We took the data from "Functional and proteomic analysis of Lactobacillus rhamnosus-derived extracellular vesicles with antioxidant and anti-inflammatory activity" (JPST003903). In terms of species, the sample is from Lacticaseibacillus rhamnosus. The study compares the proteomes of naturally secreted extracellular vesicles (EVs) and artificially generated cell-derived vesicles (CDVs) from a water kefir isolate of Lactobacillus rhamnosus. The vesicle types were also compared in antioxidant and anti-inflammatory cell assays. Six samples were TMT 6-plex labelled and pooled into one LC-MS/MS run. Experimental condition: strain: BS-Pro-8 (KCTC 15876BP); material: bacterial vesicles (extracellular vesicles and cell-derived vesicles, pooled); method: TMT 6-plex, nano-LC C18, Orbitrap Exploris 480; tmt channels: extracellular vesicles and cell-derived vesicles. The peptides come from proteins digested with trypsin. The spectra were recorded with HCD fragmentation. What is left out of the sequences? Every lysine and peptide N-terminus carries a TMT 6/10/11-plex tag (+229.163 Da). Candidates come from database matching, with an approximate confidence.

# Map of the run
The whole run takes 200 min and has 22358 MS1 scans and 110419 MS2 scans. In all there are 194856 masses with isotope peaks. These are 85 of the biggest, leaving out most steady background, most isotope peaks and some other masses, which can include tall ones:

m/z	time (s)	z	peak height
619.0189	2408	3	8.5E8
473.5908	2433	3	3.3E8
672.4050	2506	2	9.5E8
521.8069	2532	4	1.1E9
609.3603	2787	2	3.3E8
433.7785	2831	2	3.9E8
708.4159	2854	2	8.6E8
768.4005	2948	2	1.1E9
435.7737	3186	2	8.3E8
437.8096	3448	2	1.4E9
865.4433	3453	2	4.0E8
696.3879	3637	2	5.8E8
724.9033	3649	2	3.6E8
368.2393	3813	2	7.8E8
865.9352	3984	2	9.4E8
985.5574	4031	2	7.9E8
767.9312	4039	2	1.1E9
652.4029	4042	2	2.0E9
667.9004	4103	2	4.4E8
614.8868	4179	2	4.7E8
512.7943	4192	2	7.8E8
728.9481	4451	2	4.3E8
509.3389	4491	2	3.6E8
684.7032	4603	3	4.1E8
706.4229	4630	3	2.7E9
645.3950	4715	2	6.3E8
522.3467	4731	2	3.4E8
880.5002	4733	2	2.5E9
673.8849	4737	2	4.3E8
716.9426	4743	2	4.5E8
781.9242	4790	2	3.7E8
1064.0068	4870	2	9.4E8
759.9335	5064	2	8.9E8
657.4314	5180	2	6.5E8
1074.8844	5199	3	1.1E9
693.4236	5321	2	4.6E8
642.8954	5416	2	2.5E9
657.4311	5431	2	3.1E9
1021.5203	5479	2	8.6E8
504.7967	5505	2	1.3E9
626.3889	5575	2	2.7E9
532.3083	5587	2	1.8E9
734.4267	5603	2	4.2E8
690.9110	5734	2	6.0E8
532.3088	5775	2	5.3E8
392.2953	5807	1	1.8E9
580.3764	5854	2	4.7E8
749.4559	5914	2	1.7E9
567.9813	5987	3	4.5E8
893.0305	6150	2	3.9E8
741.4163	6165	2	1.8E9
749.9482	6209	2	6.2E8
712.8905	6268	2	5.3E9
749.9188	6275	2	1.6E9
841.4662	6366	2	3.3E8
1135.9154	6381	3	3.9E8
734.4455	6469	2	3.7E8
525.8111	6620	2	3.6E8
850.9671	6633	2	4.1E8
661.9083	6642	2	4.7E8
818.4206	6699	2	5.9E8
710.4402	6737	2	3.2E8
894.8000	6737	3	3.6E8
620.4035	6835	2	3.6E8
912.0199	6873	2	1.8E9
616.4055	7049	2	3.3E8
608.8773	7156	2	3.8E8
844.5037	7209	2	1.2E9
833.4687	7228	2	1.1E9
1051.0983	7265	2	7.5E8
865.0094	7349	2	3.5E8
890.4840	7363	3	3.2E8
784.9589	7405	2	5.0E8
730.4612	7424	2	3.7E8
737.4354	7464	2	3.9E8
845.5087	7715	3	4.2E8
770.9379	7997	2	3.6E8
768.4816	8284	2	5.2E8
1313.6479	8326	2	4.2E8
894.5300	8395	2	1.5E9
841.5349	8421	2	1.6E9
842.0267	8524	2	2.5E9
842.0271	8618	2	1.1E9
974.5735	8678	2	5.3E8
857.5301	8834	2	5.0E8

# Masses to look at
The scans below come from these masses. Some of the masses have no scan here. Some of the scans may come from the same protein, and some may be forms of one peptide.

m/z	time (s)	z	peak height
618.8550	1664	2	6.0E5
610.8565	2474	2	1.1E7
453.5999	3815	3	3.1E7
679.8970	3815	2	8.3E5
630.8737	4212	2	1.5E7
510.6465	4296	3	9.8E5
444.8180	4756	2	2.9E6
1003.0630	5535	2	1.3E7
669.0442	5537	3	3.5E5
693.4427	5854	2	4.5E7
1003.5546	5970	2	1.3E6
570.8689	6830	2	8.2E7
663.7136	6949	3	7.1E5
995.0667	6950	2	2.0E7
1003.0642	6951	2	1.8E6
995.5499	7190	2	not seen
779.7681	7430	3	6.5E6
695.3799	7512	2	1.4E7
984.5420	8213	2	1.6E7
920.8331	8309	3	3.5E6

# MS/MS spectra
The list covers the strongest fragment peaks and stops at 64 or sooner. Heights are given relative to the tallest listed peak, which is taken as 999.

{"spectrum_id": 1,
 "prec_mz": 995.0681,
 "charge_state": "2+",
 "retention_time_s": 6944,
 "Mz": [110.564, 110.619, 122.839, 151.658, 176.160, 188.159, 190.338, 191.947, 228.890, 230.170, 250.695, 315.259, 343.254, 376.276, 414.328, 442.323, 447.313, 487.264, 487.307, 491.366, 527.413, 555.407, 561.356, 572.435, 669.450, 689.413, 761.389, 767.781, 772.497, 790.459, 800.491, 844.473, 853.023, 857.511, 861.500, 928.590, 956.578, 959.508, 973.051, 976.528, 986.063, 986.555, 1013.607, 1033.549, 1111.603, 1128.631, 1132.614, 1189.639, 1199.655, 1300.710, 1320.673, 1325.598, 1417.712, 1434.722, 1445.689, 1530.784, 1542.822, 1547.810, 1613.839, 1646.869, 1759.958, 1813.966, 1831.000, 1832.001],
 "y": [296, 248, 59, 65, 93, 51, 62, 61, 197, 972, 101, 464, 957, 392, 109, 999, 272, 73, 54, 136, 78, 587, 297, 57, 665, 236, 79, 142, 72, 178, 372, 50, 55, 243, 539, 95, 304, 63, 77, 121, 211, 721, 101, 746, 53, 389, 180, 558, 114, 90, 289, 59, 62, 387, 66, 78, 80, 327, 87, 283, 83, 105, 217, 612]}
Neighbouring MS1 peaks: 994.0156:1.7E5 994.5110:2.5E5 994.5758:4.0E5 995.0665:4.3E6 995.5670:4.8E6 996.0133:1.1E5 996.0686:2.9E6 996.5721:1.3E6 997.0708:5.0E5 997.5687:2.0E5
Best hit: IVLNMGVGDATQNAK (99%)
Peak labels: 230.17 (whole tag), 315.26 (a1), 343.25 (b1), 376.28 (y1), 414.33 (a2), 442.32 (b2), 447.31 (y2), 527.41 (a3), 555.41 (b3), 561.36 (y3), 669.45 (b4), 689.41 (y4), 772.50 (a5), 790.46 (y5), 800.49 (b5), 844.47 (y6-NH3), 857.51 (b6), 861.50 (y6), 928.59 (a7), 956.58 (b7), 959.51 (y7-NH3), 976.53 (y7), 986.06 (prec-H2O 2+), 986.56 (prec-NH3 2+), 1013.61 (b8), 1033.55 (y8), 1111.60 (b9-NH3), 1128.63 (b9), 1132.61 (y9), 1189.64 (y10), 1199.66 (b10), 1300.71 (b11), 1320.67 (y11), 1434.72 (y12), 1530.78 (y13-NH3), 1542.82 (b13), 1547.81 (y13), 1613.84 (b14), 1646.87 (y14)

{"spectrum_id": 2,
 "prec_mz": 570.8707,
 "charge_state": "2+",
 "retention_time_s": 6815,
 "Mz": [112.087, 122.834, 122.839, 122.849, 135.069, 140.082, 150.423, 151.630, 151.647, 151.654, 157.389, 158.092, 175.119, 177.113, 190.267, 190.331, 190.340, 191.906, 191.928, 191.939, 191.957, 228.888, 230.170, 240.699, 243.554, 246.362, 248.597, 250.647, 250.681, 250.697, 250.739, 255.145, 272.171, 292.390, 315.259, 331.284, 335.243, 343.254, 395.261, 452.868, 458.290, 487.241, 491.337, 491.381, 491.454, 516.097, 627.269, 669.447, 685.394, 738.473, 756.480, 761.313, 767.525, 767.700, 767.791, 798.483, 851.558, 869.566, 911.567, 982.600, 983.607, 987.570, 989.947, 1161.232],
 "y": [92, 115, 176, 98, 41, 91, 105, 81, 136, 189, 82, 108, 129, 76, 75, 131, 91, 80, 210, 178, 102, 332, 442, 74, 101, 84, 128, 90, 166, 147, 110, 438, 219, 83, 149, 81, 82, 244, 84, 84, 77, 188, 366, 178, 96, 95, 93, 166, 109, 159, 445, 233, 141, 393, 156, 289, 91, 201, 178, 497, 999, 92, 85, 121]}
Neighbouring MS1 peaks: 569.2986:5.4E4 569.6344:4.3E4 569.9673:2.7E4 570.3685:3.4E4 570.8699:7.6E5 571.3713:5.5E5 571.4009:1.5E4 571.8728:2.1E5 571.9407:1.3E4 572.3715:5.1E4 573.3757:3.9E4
Best hit: LINVSLPR (99%)
Peak labels: 112.09 (Imm-R-NH3), 158.09 (y1-NH3), 175.12 (y1), 230.17 (whole tag), 255.15 (y2-NH3), 272.17 (y2), 315.26 (a1), 343.25 (b1), 669.45 (b4), 685.39 (y6), 738.47 (b5-H2O), 756.48 (b5), 798.48 (y7), 851.56 (b6-H2O), 869.57 (b6)

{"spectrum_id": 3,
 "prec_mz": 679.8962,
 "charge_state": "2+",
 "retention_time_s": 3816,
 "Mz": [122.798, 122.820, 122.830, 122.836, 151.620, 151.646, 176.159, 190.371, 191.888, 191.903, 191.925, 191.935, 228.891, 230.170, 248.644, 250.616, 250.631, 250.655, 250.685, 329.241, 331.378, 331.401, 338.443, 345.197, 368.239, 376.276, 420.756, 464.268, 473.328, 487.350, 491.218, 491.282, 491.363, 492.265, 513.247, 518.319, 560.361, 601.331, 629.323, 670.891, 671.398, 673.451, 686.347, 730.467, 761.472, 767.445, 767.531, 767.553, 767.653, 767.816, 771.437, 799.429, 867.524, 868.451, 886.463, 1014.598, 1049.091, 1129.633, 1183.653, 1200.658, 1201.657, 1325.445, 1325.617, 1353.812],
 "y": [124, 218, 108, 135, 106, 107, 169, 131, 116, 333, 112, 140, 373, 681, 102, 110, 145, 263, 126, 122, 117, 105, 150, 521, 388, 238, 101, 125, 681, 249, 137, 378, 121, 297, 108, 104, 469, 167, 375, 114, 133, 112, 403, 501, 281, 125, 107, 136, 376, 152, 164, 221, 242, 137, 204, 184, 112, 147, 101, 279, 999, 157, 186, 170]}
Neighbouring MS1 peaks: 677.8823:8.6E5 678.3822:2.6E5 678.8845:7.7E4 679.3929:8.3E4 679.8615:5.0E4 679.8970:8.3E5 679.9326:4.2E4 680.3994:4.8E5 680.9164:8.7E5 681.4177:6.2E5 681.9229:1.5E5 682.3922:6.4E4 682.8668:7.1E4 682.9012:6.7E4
Best hit: DFHGISPK (99%)
Peak labels: 230.17 (whole tag), 345.20 (b1), 376.28 (y1), 464.27 (a2), 473.33 (y2), 492.27 (b2), 560.36 (y3), 601.33 (a3), 629.32 (b3), 670.89 (prec-H2O 2+), 671.40 (prec-H2O 2+ 13C), 673.45 (y4), 686.35 (b4), 730.47 (y5), 771.44 (a5), 799.43 (b5), 867.52 (y6), 868.45 (b6-H2O), 886.46 (b6), 1014.60 (y7)

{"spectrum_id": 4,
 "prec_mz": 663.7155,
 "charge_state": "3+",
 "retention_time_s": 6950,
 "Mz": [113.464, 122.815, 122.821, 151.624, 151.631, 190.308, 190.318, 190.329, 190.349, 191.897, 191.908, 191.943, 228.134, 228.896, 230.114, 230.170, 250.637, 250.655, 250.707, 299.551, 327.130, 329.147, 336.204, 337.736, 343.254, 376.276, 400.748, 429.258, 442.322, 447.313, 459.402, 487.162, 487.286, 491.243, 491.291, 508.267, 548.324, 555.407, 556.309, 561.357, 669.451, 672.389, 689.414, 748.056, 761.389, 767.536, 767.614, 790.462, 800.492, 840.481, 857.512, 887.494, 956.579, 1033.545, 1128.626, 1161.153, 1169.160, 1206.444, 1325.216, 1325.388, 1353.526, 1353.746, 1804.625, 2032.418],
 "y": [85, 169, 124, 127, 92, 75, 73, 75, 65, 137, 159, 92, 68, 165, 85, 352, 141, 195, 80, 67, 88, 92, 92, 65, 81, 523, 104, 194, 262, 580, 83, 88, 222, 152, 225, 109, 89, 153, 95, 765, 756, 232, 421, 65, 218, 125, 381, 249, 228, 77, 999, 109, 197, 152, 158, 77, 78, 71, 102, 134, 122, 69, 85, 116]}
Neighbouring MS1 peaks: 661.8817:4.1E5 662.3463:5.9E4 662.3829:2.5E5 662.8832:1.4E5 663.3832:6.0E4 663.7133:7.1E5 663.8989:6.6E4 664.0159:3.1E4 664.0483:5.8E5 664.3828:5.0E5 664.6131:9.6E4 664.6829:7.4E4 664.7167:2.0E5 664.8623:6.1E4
The same neutral mass as scan 1, at another charge and at about the same time. Recurring here: that scan's b7, b9, y1, y2, y3, y4, y5 and y8.
Best hit: IVLNMGVGDATQNAK (99%)
Peak labels: 228.13 (internal-LN), 230.11 (internal-TQ), 230.17 (whole tag), 329.15 (internal-GVGD), 343.25 (b1), 376.28 (y1), 442.32 (b2), 447.31 (y2), 508.27 (y8-H2O 2+), 555.41 (b3), 561.36 (y3), 669.45 (b4), 672.39 (y4-NH3), 689.41 (y4), 790.46 (y5), 800.49 (b5), 840.48 (b6-NH3), 857.51 (b6), 956.58 (b7), 1033.55 (y8), 1128.63 (b9)

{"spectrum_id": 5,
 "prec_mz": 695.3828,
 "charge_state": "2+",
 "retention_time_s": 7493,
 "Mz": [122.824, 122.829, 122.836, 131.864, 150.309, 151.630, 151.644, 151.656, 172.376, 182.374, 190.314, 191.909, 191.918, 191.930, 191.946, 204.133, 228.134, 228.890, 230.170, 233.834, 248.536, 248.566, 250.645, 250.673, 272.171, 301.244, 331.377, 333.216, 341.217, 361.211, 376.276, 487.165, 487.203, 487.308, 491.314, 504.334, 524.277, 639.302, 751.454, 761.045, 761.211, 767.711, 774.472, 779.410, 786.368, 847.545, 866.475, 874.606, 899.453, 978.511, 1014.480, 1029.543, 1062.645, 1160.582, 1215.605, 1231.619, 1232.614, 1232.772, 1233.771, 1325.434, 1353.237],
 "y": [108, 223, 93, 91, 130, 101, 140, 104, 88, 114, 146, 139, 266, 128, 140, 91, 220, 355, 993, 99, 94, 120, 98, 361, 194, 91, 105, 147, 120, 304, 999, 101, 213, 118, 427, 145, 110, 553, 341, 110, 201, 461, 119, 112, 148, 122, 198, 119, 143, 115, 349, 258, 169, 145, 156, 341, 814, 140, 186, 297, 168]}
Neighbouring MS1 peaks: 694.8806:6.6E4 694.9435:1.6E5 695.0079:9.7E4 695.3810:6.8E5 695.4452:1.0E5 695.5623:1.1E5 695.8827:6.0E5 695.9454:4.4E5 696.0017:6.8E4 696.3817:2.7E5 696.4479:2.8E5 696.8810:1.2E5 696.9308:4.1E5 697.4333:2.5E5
Best hit: MYDFLDK (99%)
Peak labels: 230.17 (whole tag), 333.22 (a1), 361.21 (b1), 376.28 (y1), 524.28 (b2), 639.30 (b3), 751.45 (y4), 786.37 (b4), 866.48 (y5), 899.45 (b5), 1014.48 (b6), 1029.54 (y6)

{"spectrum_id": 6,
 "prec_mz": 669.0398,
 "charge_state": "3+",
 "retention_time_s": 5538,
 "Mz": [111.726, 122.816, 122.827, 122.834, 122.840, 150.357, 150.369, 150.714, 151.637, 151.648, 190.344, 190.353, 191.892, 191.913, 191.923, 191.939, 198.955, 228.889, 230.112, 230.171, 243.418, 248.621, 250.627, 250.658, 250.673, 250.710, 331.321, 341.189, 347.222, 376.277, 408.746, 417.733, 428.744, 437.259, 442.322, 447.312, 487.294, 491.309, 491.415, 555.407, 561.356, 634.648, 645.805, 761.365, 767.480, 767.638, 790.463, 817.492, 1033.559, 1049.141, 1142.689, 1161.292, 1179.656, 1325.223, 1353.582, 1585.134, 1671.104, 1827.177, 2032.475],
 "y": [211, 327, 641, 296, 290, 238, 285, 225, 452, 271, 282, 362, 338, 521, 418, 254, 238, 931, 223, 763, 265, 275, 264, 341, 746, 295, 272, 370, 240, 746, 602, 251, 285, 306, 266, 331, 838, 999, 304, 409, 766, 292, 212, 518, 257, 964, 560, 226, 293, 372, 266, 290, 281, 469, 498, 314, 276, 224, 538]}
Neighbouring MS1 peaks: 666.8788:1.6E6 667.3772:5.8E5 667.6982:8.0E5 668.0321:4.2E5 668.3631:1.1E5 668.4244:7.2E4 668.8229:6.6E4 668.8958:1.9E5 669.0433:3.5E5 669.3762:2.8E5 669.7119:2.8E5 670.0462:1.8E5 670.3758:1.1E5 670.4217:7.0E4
Compared with scan 4, the neutral mass is about 15.97 Da heavier. The peaks in common include that scan's b2, b3, y1, y2, y3 and y5.
Best hit: IVLNM[Oxidation]GVGDATQNAK (90%)
Peak labels: 230.17 (whole tag), 376.28 (y1), 442.32 (b2), 447.31 (y2), 555.41 (b3), 561.36 (y3), 790.46 (y5)

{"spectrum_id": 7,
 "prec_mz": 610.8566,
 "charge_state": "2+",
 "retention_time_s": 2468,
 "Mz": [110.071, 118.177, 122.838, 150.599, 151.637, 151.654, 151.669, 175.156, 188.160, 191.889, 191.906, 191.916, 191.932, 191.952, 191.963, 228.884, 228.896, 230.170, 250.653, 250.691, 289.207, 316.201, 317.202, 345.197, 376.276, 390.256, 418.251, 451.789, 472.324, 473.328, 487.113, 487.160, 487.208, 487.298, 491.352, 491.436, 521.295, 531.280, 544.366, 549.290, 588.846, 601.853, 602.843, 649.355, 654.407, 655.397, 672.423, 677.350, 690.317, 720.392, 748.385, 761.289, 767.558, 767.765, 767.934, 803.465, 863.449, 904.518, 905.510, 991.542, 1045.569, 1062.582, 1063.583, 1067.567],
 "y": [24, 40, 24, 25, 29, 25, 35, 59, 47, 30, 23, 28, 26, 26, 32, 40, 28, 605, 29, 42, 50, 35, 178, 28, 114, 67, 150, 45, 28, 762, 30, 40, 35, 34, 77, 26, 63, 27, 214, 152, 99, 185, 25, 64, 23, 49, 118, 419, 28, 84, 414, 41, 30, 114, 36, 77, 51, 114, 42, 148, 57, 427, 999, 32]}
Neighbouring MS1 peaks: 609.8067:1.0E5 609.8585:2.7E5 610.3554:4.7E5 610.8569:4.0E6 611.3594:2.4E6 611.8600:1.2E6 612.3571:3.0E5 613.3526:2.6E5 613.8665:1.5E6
Best hit: STMQAPK (99%)
Peak labels: 230.17 (whole tag), 289.21 (a1), 317.20 (b1), 376.28 (y1), 390.26 (a2), 418.25 (b2), 473.33 (y2), 521.30 (a3), 531.28 (b3-H2O), 544.37 (y3), 549.29 (b3), 601.85 (prec-H2O 2+), 649.36 (a4), 655.40 (y4-NH3), 672.42 (y4), 677.35 (b4), 720.39 (a5), 748.39 (b5), 803.47 (y5), 904.52 (y6)

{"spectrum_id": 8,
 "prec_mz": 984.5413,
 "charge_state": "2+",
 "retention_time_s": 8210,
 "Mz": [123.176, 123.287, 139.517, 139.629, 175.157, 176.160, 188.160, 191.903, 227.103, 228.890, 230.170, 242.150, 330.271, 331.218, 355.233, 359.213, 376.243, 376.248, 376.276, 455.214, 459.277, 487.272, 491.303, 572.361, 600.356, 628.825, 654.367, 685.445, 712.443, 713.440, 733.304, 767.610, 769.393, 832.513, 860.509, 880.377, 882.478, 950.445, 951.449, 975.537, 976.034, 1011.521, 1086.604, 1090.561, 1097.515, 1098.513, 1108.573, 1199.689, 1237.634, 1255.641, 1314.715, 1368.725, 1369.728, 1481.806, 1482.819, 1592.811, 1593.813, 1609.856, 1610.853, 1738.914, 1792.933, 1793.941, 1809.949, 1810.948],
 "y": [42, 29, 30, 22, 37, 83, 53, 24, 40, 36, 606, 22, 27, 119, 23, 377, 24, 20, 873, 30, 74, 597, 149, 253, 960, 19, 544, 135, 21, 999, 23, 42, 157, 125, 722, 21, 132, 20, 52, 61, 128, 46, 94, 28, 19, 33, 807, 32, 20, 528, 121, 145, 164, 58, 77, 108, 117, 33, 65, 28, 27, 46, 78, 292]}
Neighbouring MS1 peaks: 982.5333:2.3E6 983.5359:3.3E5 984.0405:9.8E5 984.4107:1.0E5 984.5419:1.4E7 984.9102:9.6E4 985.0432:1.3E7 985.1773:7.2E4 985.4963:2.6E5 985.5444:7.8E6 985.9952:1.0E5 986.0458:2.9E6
Best hit: EQLIFPEIDYDK (99%)
Peak labels: 227.10 (internal-PE), 230.17 (whole tag), 242.15 (internal-QL), 331.22 (a1), 355.23 (internal-QLI), 359.21 (b1), 376.28 (y1), 455.21 (internal-PEID), 459.28 (a2), 487.27 (b2), 491.30 (y2), 572.36 (a3), 600.36 (b3), 654.37 (y3), 685.45 (a4), 713.44 (b4), 733.30 (internal-PEIDYD), 769.39 (y4), 832.51 (a5), 860.51 (b5), 882.48 (y5), 975.54 (prec-H2O 2+), 976.03 (prec-NH3 2+), 1011.52 (y6), 1086.60 (b7), 1090.56 (y7-H2O), 1108.57 (y7), 1199.69 (b8), 1237.63 (y8-H2O), 1255.64 (y8), 1314.72 (b9), 1368.73 (y9), 1369.73 (y9 13C), 1481.81 (y10), 1482.82 (y10 13C), 1592.81 (b11), 1593.81 (b11 13C), 1609.86 (y11)

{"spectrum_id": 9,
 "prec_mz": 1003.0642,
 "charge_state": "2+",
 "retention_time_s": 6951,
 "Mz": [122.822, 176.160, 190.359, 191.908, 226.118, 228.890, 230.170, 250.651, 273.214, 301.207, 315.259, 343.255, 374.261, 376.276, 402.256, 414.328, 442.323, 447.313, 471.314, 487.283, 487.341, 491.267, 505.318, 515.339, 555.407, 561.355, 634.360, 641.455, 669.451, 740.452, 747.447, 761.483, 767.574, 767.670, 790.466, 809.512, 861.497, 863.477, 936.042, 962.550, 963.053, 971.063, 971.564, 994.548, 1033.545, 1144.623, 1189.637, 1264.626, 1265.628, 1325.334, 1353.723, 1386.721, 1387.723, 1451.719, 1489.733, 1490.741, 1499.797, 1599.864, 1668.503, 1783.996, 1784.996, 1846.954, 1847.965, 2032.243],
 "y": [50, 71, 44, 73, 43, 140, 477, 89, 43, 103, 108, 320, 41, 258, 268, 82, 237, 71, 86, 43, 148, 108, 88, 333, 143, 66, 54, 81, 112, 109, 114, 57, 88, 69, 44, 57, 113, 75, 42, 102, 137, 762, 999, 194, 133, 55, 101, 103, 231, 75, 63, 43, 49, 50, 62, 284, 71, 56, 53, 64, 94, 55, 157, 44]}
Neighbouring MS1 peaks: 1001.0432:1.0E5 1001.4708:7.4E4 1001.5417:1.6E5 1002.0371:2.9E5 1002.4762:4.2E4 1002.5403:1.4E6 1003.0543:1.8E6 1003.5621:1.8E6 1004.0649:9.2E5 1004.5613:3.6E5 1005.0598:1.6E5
The same neutral mass as scan 6, in a different charge state, but 24 min later. The peaks in common include that scan's b2, b3, y1, y2, y3 and y5.
Best hit: IVLNM[Oxidation]GVGDATQNAK (99%)
Peak labels: 230.17 (whole tag), 315.26 (a1), 343.26 (b1), 376.28 (y1), 414.33 (a2), 442.32 (b2), 447.31 (y2), 555.41 (b3), 561.36 (y3), 641.46 (a4), 669.45 (b4), 790.47 (y5), 809.51 (b6-CH4SO), 861.50 (y6), 971.06 (prec-CH4SO 2+), 971.56 (prec-CH4SO 2+ 13C), 994.55 (prec-NH3 2+), 1033.55 (y8), 1144.62 (b9), 1189.64 (y10), 1386.72 (y12-CH4SO), 1387.72 (y12-CH4SO 13C), 1499.80 (y13-CH4SO)

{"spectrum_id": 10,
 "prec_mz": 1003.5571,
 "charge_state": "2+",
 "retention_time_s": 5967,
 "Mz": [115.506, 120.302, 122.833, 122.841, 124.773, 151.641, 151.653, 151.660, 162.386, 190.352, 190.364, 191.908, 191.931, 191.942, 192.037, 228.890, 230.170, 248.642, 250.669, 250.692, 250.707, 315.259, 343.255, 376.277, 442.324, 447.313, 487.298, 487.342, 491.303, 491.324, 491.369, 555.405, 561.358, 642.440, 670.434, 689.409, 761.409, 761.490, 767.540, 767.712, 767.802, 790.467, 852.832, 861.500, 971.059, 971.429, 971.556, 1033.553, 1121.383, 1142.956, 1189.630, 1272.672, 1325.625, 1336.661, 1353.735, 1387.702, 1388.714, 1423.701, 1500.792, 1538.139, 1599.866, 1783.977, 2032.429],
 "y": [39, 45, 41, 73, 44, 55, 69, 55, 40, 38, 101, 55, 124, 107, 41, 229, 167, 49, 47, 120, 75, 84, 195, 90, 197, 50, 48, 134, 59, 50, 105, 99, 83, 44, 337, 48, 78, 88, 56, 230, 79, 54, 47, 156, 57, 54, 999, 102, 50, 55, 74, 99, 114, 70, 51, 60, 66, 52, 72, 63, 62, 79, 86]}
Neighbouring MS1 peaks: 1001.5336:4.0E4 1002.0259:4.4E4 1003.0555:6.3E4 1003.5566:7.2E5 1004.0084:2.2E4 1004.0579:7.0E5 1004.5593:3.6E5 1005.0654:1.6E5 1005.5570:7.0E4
Compared with scan 9, the neutral mass is about 0.99 Da heavier. The peaks in common include scan 9's b3, y1, y2, y3, y5, y6, y8 and y10. Moved by the same mass: that scan's b4 to 670.43.
Best hit: IVLN[Deamidated]M[Oxidation]GVGDATQNAK (90%)
Peak labels: 230.17 (whole tag), 315.26 (a1), 343.26 (b1), 376.28 (y1), 442.32 (b2), 447.31 (y2), 555.41 (b3), 561.36 (y3), 642.44 (a4), 670.43 (b4), 689.41 (y4), 790.47 (y5), 861.50 (y6), 971.56 (prec-CH4SO 2+), 1033.55 (y8), 1189.63 (y10), 1272.67 (y11-CH4SO), 1336.66 (y11), 1387.70 (y12-CH4SO), 1388.71 (y12-CH4SO 13C), 1500.79 (y13-CH4SO), 1599.87 (y14-CH4SO)

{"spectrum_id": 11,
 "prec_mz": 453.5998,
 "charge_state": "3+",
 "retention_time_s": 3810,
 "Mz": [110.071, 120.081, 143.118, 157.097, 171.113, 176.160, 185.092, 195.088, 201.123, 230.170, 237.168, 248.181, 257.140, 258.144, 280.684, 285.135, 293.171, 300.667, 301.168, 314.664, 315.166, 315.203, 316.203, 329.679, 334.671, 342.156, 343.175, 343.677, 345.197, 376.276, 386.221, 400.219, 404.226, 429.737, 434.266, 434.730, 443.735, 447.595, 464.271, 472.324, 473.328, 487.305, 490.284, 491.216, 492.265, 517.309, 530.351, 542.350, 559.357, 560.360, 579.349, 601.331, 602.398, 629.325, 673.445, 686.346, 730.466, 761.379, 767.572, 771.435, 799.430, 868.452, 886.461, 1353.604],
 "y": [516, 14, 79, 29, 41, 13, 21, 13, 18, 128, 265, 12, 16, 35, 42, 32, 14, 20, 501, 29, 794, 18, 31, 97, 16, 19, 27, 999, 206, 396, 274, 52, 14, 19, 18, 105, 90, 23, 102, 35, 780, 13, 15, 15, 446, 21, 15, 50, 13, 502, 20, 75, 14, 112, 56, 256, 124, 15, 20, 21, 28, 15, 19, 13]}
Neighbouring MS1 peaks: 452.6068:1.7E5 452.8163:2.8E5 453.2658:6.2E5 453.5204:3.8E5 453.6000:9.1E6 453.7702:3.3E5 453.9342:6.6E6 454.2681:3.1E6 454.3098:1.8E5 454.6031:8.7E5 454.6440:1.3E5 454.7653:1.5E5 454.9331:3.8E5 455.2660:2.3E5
The same neutral mass as scan 3, in a different charge state and at about the same time. Shared peaks include scan 3's b4, b5, b6, y1, y2, y3, y4 and y5.
Best hit: DFHGISPK (99%)
Peak labels: 110.07 (Imm-H), 120.08 (Imm-F), 143.12 (internal-GI-CO), 157.10 (internal-SP-CO), 171.11 (internal-GI), 185.09 (internal-SP), 195.09 (internal-HG), 201.12 (internal-IS), 230.17 (whole tag), 237.17 (y2 2+), 257.14 (internal-FH-CO), 258.14 (internal-GIS), 280.68 (y3 2+), 285.14 (internal-FH), 315.17 (b3 2+), 334.67 (b4-H2O 2+), 342.16 (internal-FHG), 343.68 (b4 2+), 345.20 (b1), 376.28 (y1), 400.22 (b5 2+), 434.27 (y6 2+), 434.73 (b6-H2O 2+), 443.74 (b6 2+), 447.60 (prec-H2O 3+), 464.27 (a2), 473.33 (y2), 492.27 (b2), 542.35 (y3-H2O), 560.36 (y3), 601.33 (a3), 629.33 (b3), 673.45 (y4), 686.35 (b4), 730.47 (y5), 771.44 (a5), 799.43 (b5), 868.45 (b6-H2O), 886.46 (b6)

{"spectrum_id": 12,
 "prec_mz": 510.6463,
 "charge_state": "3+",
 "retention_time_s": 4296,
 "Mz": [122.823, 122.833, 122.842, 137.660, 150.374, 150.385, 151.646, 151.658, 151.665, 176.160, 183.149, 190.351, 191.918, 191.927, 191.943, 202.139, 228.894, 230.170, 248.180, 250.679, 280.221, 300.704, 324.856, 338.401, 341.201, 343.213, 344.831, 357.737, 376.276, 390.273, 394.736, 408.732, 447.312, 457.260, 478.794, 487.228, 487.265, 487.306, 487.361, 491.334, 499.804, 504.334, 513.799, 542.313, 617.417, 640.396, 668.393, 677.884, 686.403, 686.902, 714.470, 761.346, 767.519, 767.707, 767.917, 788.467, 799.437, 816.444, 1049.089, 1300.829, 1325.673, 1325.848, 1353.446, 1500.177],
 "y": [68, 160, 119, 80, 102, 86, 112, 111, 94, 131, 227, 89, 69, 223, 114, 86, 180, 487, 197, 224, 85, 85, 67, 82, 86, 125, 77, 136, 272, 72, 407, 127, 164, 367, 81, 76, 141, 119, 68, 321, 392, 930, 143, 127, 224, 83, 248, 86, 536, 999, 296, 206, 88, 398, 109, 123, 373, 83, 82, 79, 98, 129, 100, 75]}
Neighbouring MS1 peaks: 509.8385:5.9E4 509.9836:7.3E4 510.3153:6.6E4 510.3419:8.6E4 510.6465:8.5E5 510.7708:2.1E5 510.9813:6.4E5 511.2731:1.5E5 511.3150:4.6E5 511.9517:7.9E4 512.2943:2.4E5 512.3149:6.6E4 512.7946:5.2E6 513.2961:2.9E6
Best hit: LREGMPIGAK (99%)
Peak labels: 230.17 (whole tag), 300.70 (y4-NH3 2+), 343.21 (b4 2+), 357.74 (y5 2+), 376.28 (y1), 408.73 (b5 2+), 447.31 (y2), 457.26 (b6 2+), 487.31 (y3-NH3), 504.33 (y3), 513.80 (b7 2+), 542.31 (b8 2+), 617.42 (y4), 668.39 (b4-NH3), 714.47 (y5), 799.44 (b5-NH3)

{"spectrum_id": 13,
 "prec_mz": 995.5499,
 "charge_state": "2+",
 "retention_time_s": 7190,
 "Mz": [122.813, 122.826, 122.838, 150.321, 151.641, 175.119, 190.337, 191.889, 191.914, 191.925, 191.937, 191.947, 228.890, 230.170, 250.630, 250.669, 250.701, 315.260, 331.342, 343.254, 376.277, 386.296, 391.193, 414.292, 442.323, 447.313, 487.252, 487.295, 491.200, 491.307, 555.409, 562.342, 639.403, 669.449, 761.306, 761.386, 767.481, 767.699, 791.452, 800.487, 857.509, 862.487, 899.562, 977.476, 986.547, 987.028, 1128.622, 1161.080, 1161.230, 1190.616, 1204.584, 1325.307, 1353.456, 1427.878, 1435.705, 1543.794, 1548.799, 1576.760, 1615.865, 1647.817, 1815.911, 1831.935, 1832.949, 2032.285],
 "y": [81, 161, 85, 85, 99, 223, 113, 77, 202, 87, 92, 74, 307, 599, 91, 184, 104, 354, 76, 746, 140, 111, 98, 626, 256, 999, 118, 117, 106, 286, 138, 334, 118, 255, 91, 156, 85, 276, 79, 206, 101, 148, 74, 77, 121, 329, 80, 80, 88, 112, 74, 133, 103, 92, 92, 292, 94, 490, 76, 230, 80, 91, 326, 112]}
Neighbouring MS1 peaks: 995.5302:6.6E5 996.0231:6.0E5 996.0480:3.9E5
Against scan 4, this peptide measures about 0.96 Da heavier. Recurring here: scan 4's b2, b3, b4, b5, b6, b9, y1 and y2.
Best hit: IVLNMGVGDATQN[Deamidated]AK (90%)
Peak labels: 230.17 (whole tag), 315.26 (a1), 343.25 (b1), 376.28 (y1), 442.32 (b2), 447.31 (y2), 555.41 (b3), 562.34 (y3), 669.45 (b4), 791.45 (y5), 800.49 (b5), 857.51 (b6), 862.49 (y6), 986.55 (prec-H2O 2+), 987.03 (prec-NH3 2+), 1128.62 (b9), 1190.62 (y10), 1435.71 (y12), 1543.79 (b13), 1548.80 (y13)

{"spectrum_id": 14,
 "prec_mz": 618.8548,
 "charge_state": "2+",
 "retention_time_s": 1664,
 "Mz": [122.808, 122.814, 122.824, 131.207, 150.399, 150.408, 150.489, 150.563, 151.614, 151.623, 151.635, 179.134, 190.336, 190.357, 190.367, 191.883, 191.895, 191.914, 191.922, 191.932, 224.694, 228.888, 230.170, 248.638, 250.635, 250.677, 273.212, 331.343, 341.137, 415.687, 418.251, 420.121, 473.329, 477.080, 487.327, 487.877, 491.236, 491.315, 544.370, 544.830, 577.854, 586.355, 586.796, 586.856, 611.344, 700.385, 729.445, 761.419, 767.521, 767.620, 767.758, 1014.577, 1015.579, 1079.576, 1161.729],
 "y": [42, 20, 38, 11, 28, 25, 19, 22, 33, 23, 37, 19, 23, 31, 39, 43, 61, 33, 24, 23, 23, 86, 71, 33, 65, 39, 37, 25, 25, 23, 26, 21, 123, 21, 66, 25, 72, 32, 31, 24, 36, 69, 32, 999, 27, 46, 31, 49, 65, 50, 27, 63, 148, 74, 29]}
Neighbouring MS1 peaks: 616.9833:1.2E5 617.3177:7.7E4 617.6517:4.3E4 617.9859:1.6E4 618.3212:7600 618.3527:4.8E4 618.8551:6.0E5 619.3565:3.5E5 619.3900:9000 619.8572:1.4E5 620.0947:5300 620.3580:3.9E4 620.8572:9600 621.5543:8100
Against scan 7, this peptide measures about 16.00 Da heavier. Shared peaks include scan 7's b2, y2 and y3.
Best hit: STM[Oxidation]QAPK (90%)
Peak labels: 230.17 (whole tag), 418.25 (b2), 473.33 (y2), 544.37 (y3), 586.86 (prec-CH4SO 2+), 700.39 (b5-CH4SO)

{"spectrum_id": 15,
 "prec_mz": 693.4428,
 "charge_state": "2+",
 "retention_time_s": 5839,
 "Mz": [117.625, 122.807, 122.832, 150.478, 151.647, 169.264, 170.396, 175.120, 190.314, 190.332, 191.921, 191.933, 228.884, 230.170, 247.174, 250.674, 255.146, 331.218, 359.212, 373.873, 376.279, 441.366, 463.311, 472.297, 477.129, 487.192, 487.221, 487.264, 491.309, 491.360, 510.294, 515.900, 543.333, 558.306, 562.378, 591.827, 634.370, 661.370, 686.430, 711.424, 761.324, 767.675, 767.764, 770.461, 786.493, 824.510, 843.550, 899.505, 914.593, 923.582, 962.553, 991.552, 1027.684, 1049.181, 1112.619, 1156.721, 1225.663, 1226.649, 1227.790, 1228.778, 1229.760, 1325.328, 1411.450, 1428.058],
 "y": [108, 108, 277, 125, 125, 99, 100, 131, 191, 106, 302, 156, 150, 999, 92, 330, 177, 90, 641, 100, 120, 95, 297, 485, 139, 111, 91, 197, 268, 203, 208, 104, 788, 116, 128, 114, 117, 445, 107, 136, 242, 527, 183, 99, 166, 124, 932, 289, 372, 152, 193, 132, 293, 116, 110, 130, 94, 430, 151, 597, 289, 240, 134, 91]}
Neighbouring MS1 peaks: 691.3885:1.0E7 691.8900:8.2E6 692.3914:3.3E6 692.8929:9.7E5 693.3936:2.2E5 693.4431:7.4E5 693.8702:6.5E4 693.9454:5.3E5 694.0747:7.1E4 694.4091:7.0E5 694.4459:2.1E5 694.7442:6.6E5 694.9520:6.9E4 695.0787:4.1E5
Best hit: EIAPALVSK (99%)
Peak labels: 230.17 (whole tag), 331.22 (a1), 359.21 (b1), 376.28 (y1), 463.31 (y2), 472.30 (b2), 543.33 (b3), 562.38 (y3), 711.42 (b5), 824.51 (b6), 843.55 (y6), 914.59 (y7), 923.58 (b7), 1027.68 (y8)

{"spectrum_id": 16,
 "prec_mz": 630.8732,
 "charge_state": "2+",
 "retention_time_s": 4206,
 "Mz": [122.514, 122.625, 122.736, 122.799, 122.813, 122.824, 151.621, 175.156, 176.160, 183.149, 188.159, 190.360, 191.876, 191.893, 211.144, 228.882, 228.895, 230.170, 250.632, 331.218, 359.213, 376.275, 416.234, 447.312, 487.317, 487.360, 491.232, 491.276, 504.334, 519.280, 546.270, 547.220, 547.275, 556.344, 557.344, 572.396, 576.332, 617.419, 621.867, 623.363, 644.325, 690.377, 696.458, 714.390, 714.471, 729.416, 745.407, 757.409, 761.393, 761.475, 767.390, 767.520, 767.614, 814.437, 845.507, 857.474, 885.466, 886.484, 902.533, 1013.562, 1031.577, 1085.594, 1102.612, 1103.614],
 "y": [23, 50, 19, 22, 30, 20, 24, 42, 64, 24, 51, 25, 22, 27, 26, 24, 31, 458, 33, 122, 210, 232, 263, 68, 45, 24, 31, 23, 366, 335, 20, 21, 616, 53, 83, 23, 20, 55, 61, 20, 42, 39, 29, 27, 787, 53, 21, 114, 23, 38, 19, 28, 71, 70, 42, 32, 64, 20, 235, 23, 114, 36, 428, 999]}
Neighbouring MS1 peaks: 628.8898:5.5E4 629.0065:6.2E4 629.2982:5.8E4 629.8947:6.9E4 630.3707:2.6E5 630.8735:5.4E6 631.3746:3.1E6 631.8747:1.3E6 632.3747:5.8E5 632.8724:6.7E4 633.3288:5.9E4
Relative to scan 12, the neutral mass is about 269.19 Da lighter. Shared peaks include scan 12's y1, y2, y3, y4 and y5.
Best hit: EGMPIGAK (99%)
Peak labels: 183.15 (internal-PI-CO), 211.14 (internal-PI), 230.17 (whole tag), 331.22 (a1), 359.21 (b1), 376.28 (y1), 416.23 (b2), 447.31 (y2), 504.33 (y3), 519.28 (a3), 547.28 (b3), 617.42 (y4), 621.87 (prec-H2O 2+), 644.33 (b4), 714.47 (y5), 729.42 (a5), 757.41 (b5), 814.44 (b6), 845.51 (y6), 857.47 (a7), 885.47 (b7), 902.53 (y7)

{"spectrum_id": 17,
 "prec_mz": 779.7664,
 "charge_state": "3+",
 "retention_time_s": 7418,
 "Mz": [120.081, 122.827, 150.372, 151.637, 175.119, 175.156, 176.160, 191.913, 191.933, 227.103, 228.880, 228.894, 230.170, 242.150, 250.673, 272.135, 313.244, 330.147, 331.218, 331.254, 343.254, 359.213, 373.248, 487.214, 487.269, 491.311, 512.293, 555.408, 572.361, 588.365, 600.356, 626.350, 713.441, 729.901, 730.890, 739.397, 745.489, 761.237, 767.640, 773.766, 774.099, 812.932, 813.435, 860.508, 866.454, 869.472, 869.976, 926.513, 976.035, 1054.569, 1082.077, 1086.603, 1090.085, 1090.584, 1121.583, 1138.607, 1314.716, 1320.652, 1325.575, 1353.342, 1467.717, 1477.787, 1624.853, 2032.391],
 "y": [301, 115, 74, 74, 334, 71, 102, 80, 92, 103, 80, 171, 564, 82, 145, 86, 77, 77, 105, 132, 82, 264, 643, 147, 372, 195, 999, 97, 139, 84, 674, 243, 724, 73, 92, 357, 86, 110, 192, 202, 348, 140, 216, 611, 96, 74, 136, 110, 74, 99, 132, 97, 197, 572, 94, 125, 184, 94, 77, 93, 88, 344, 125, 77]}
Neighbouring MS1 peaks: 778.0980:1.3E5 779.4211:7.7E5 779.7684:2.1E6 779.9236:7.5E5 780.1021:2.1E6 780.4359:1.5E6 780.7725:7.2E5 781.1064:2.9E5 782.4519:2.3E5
Compared with scan 8, this peptide measures about 369.21 Da heavier. Shared peaks include that scan's b1, b2, b3, b4, b5, b7 and b9. Moved by the same mass: that scan's y1 to 745.49 (y4 here), y4 to 1138.61 (y7 here), y8 to 1624.85 (y11 here).
Best hit: EQLIFPEIDYDKVNR (99%)
Peak labels: 120.08 (Imm-F), 175.12 (y1), 227.10 (internal-PE), 230.17 (whole tag), 242.15 (internal-QL), 272.14 (y2-NH3), 331.22 (a1), 359.21 (b1), 373.25 (y4 2+), 487.27 (b2), 512.29 (y6 2+), 572.36 (a3), 600.36 (b3), 626.35 (y8 2+), 713.44 (b4), 730.89 (y10-NH3 2+), 739.40 (y10 2+), 745.49 (y4), 773.77 (prec-H2O 3+), 774.10 (prec-NH3 3+), 812.93 (y11 2+), 813.44 (y11 2+ 13C), 860.51 (b5), 869.47 (y12 2+), 869.98 (y12 2+ 13C), 1086.60 (b7), 1121.58 (y7-NH3), 1138.61 (y7), 1314.72 (b9), 1477.79 (b10), 1624.85 (y11)

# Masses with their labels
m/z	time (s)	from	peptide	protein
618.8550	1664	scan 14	STM[Oxidation]QAPK	rplE
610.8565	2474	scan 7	STMQAPK	rplE
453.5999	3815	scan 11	DFHGISPK	rplE
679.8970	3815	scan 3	DFHGISPK	rplE
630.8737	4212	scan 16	EGMPIGAK	rplE
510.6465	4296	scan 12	LREGMPIGAK	rplE
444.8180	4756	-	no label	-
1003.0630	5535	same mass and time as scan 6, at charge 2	IVLNM[Oxidation]GVGDATQNAK	rplE
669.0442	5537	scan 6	IVLNM[Oxidation]GVGDATQNAK	rplE
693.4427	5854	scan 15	EIAPALVSK	rplE
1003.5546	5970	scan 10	IVLN[Deamidated]M[Oxidation]GVGDATQNAK	rplE
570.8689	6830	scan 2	LINVSLPR	rplE
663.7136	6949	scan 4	IVLNMGVGDATQNAK	rplE
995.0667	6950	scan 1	IVLNMGVGDATQNAK	rplE
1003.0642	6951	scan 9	IVLNM[Oxidation]GVGDATQNAK	rplE
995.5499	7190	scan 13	IVLNMGVGDATQN[Deamidated]AK	rplE
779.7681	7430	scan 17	EQLIFPEIDYDKVNR	rplE
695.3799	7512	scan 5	MYDFLDK	rplE
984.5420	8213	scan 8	EQLIFPEIDYDK	rplE
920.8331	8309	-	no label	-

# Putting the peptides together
- Scans 1, 2, 3, 4, 5, 6, 7, 8, 9, 10, 11, 12, 13, 14, 15, 16 and 17: 10 peptides of Large ribosomal subunit protein uL5 (rplE, A0A0E3CPH7). These scans cover residues 12-20, 25-31, 35-49, 80-89, 97-111, 114-121 and 135-149 of its 180 residues.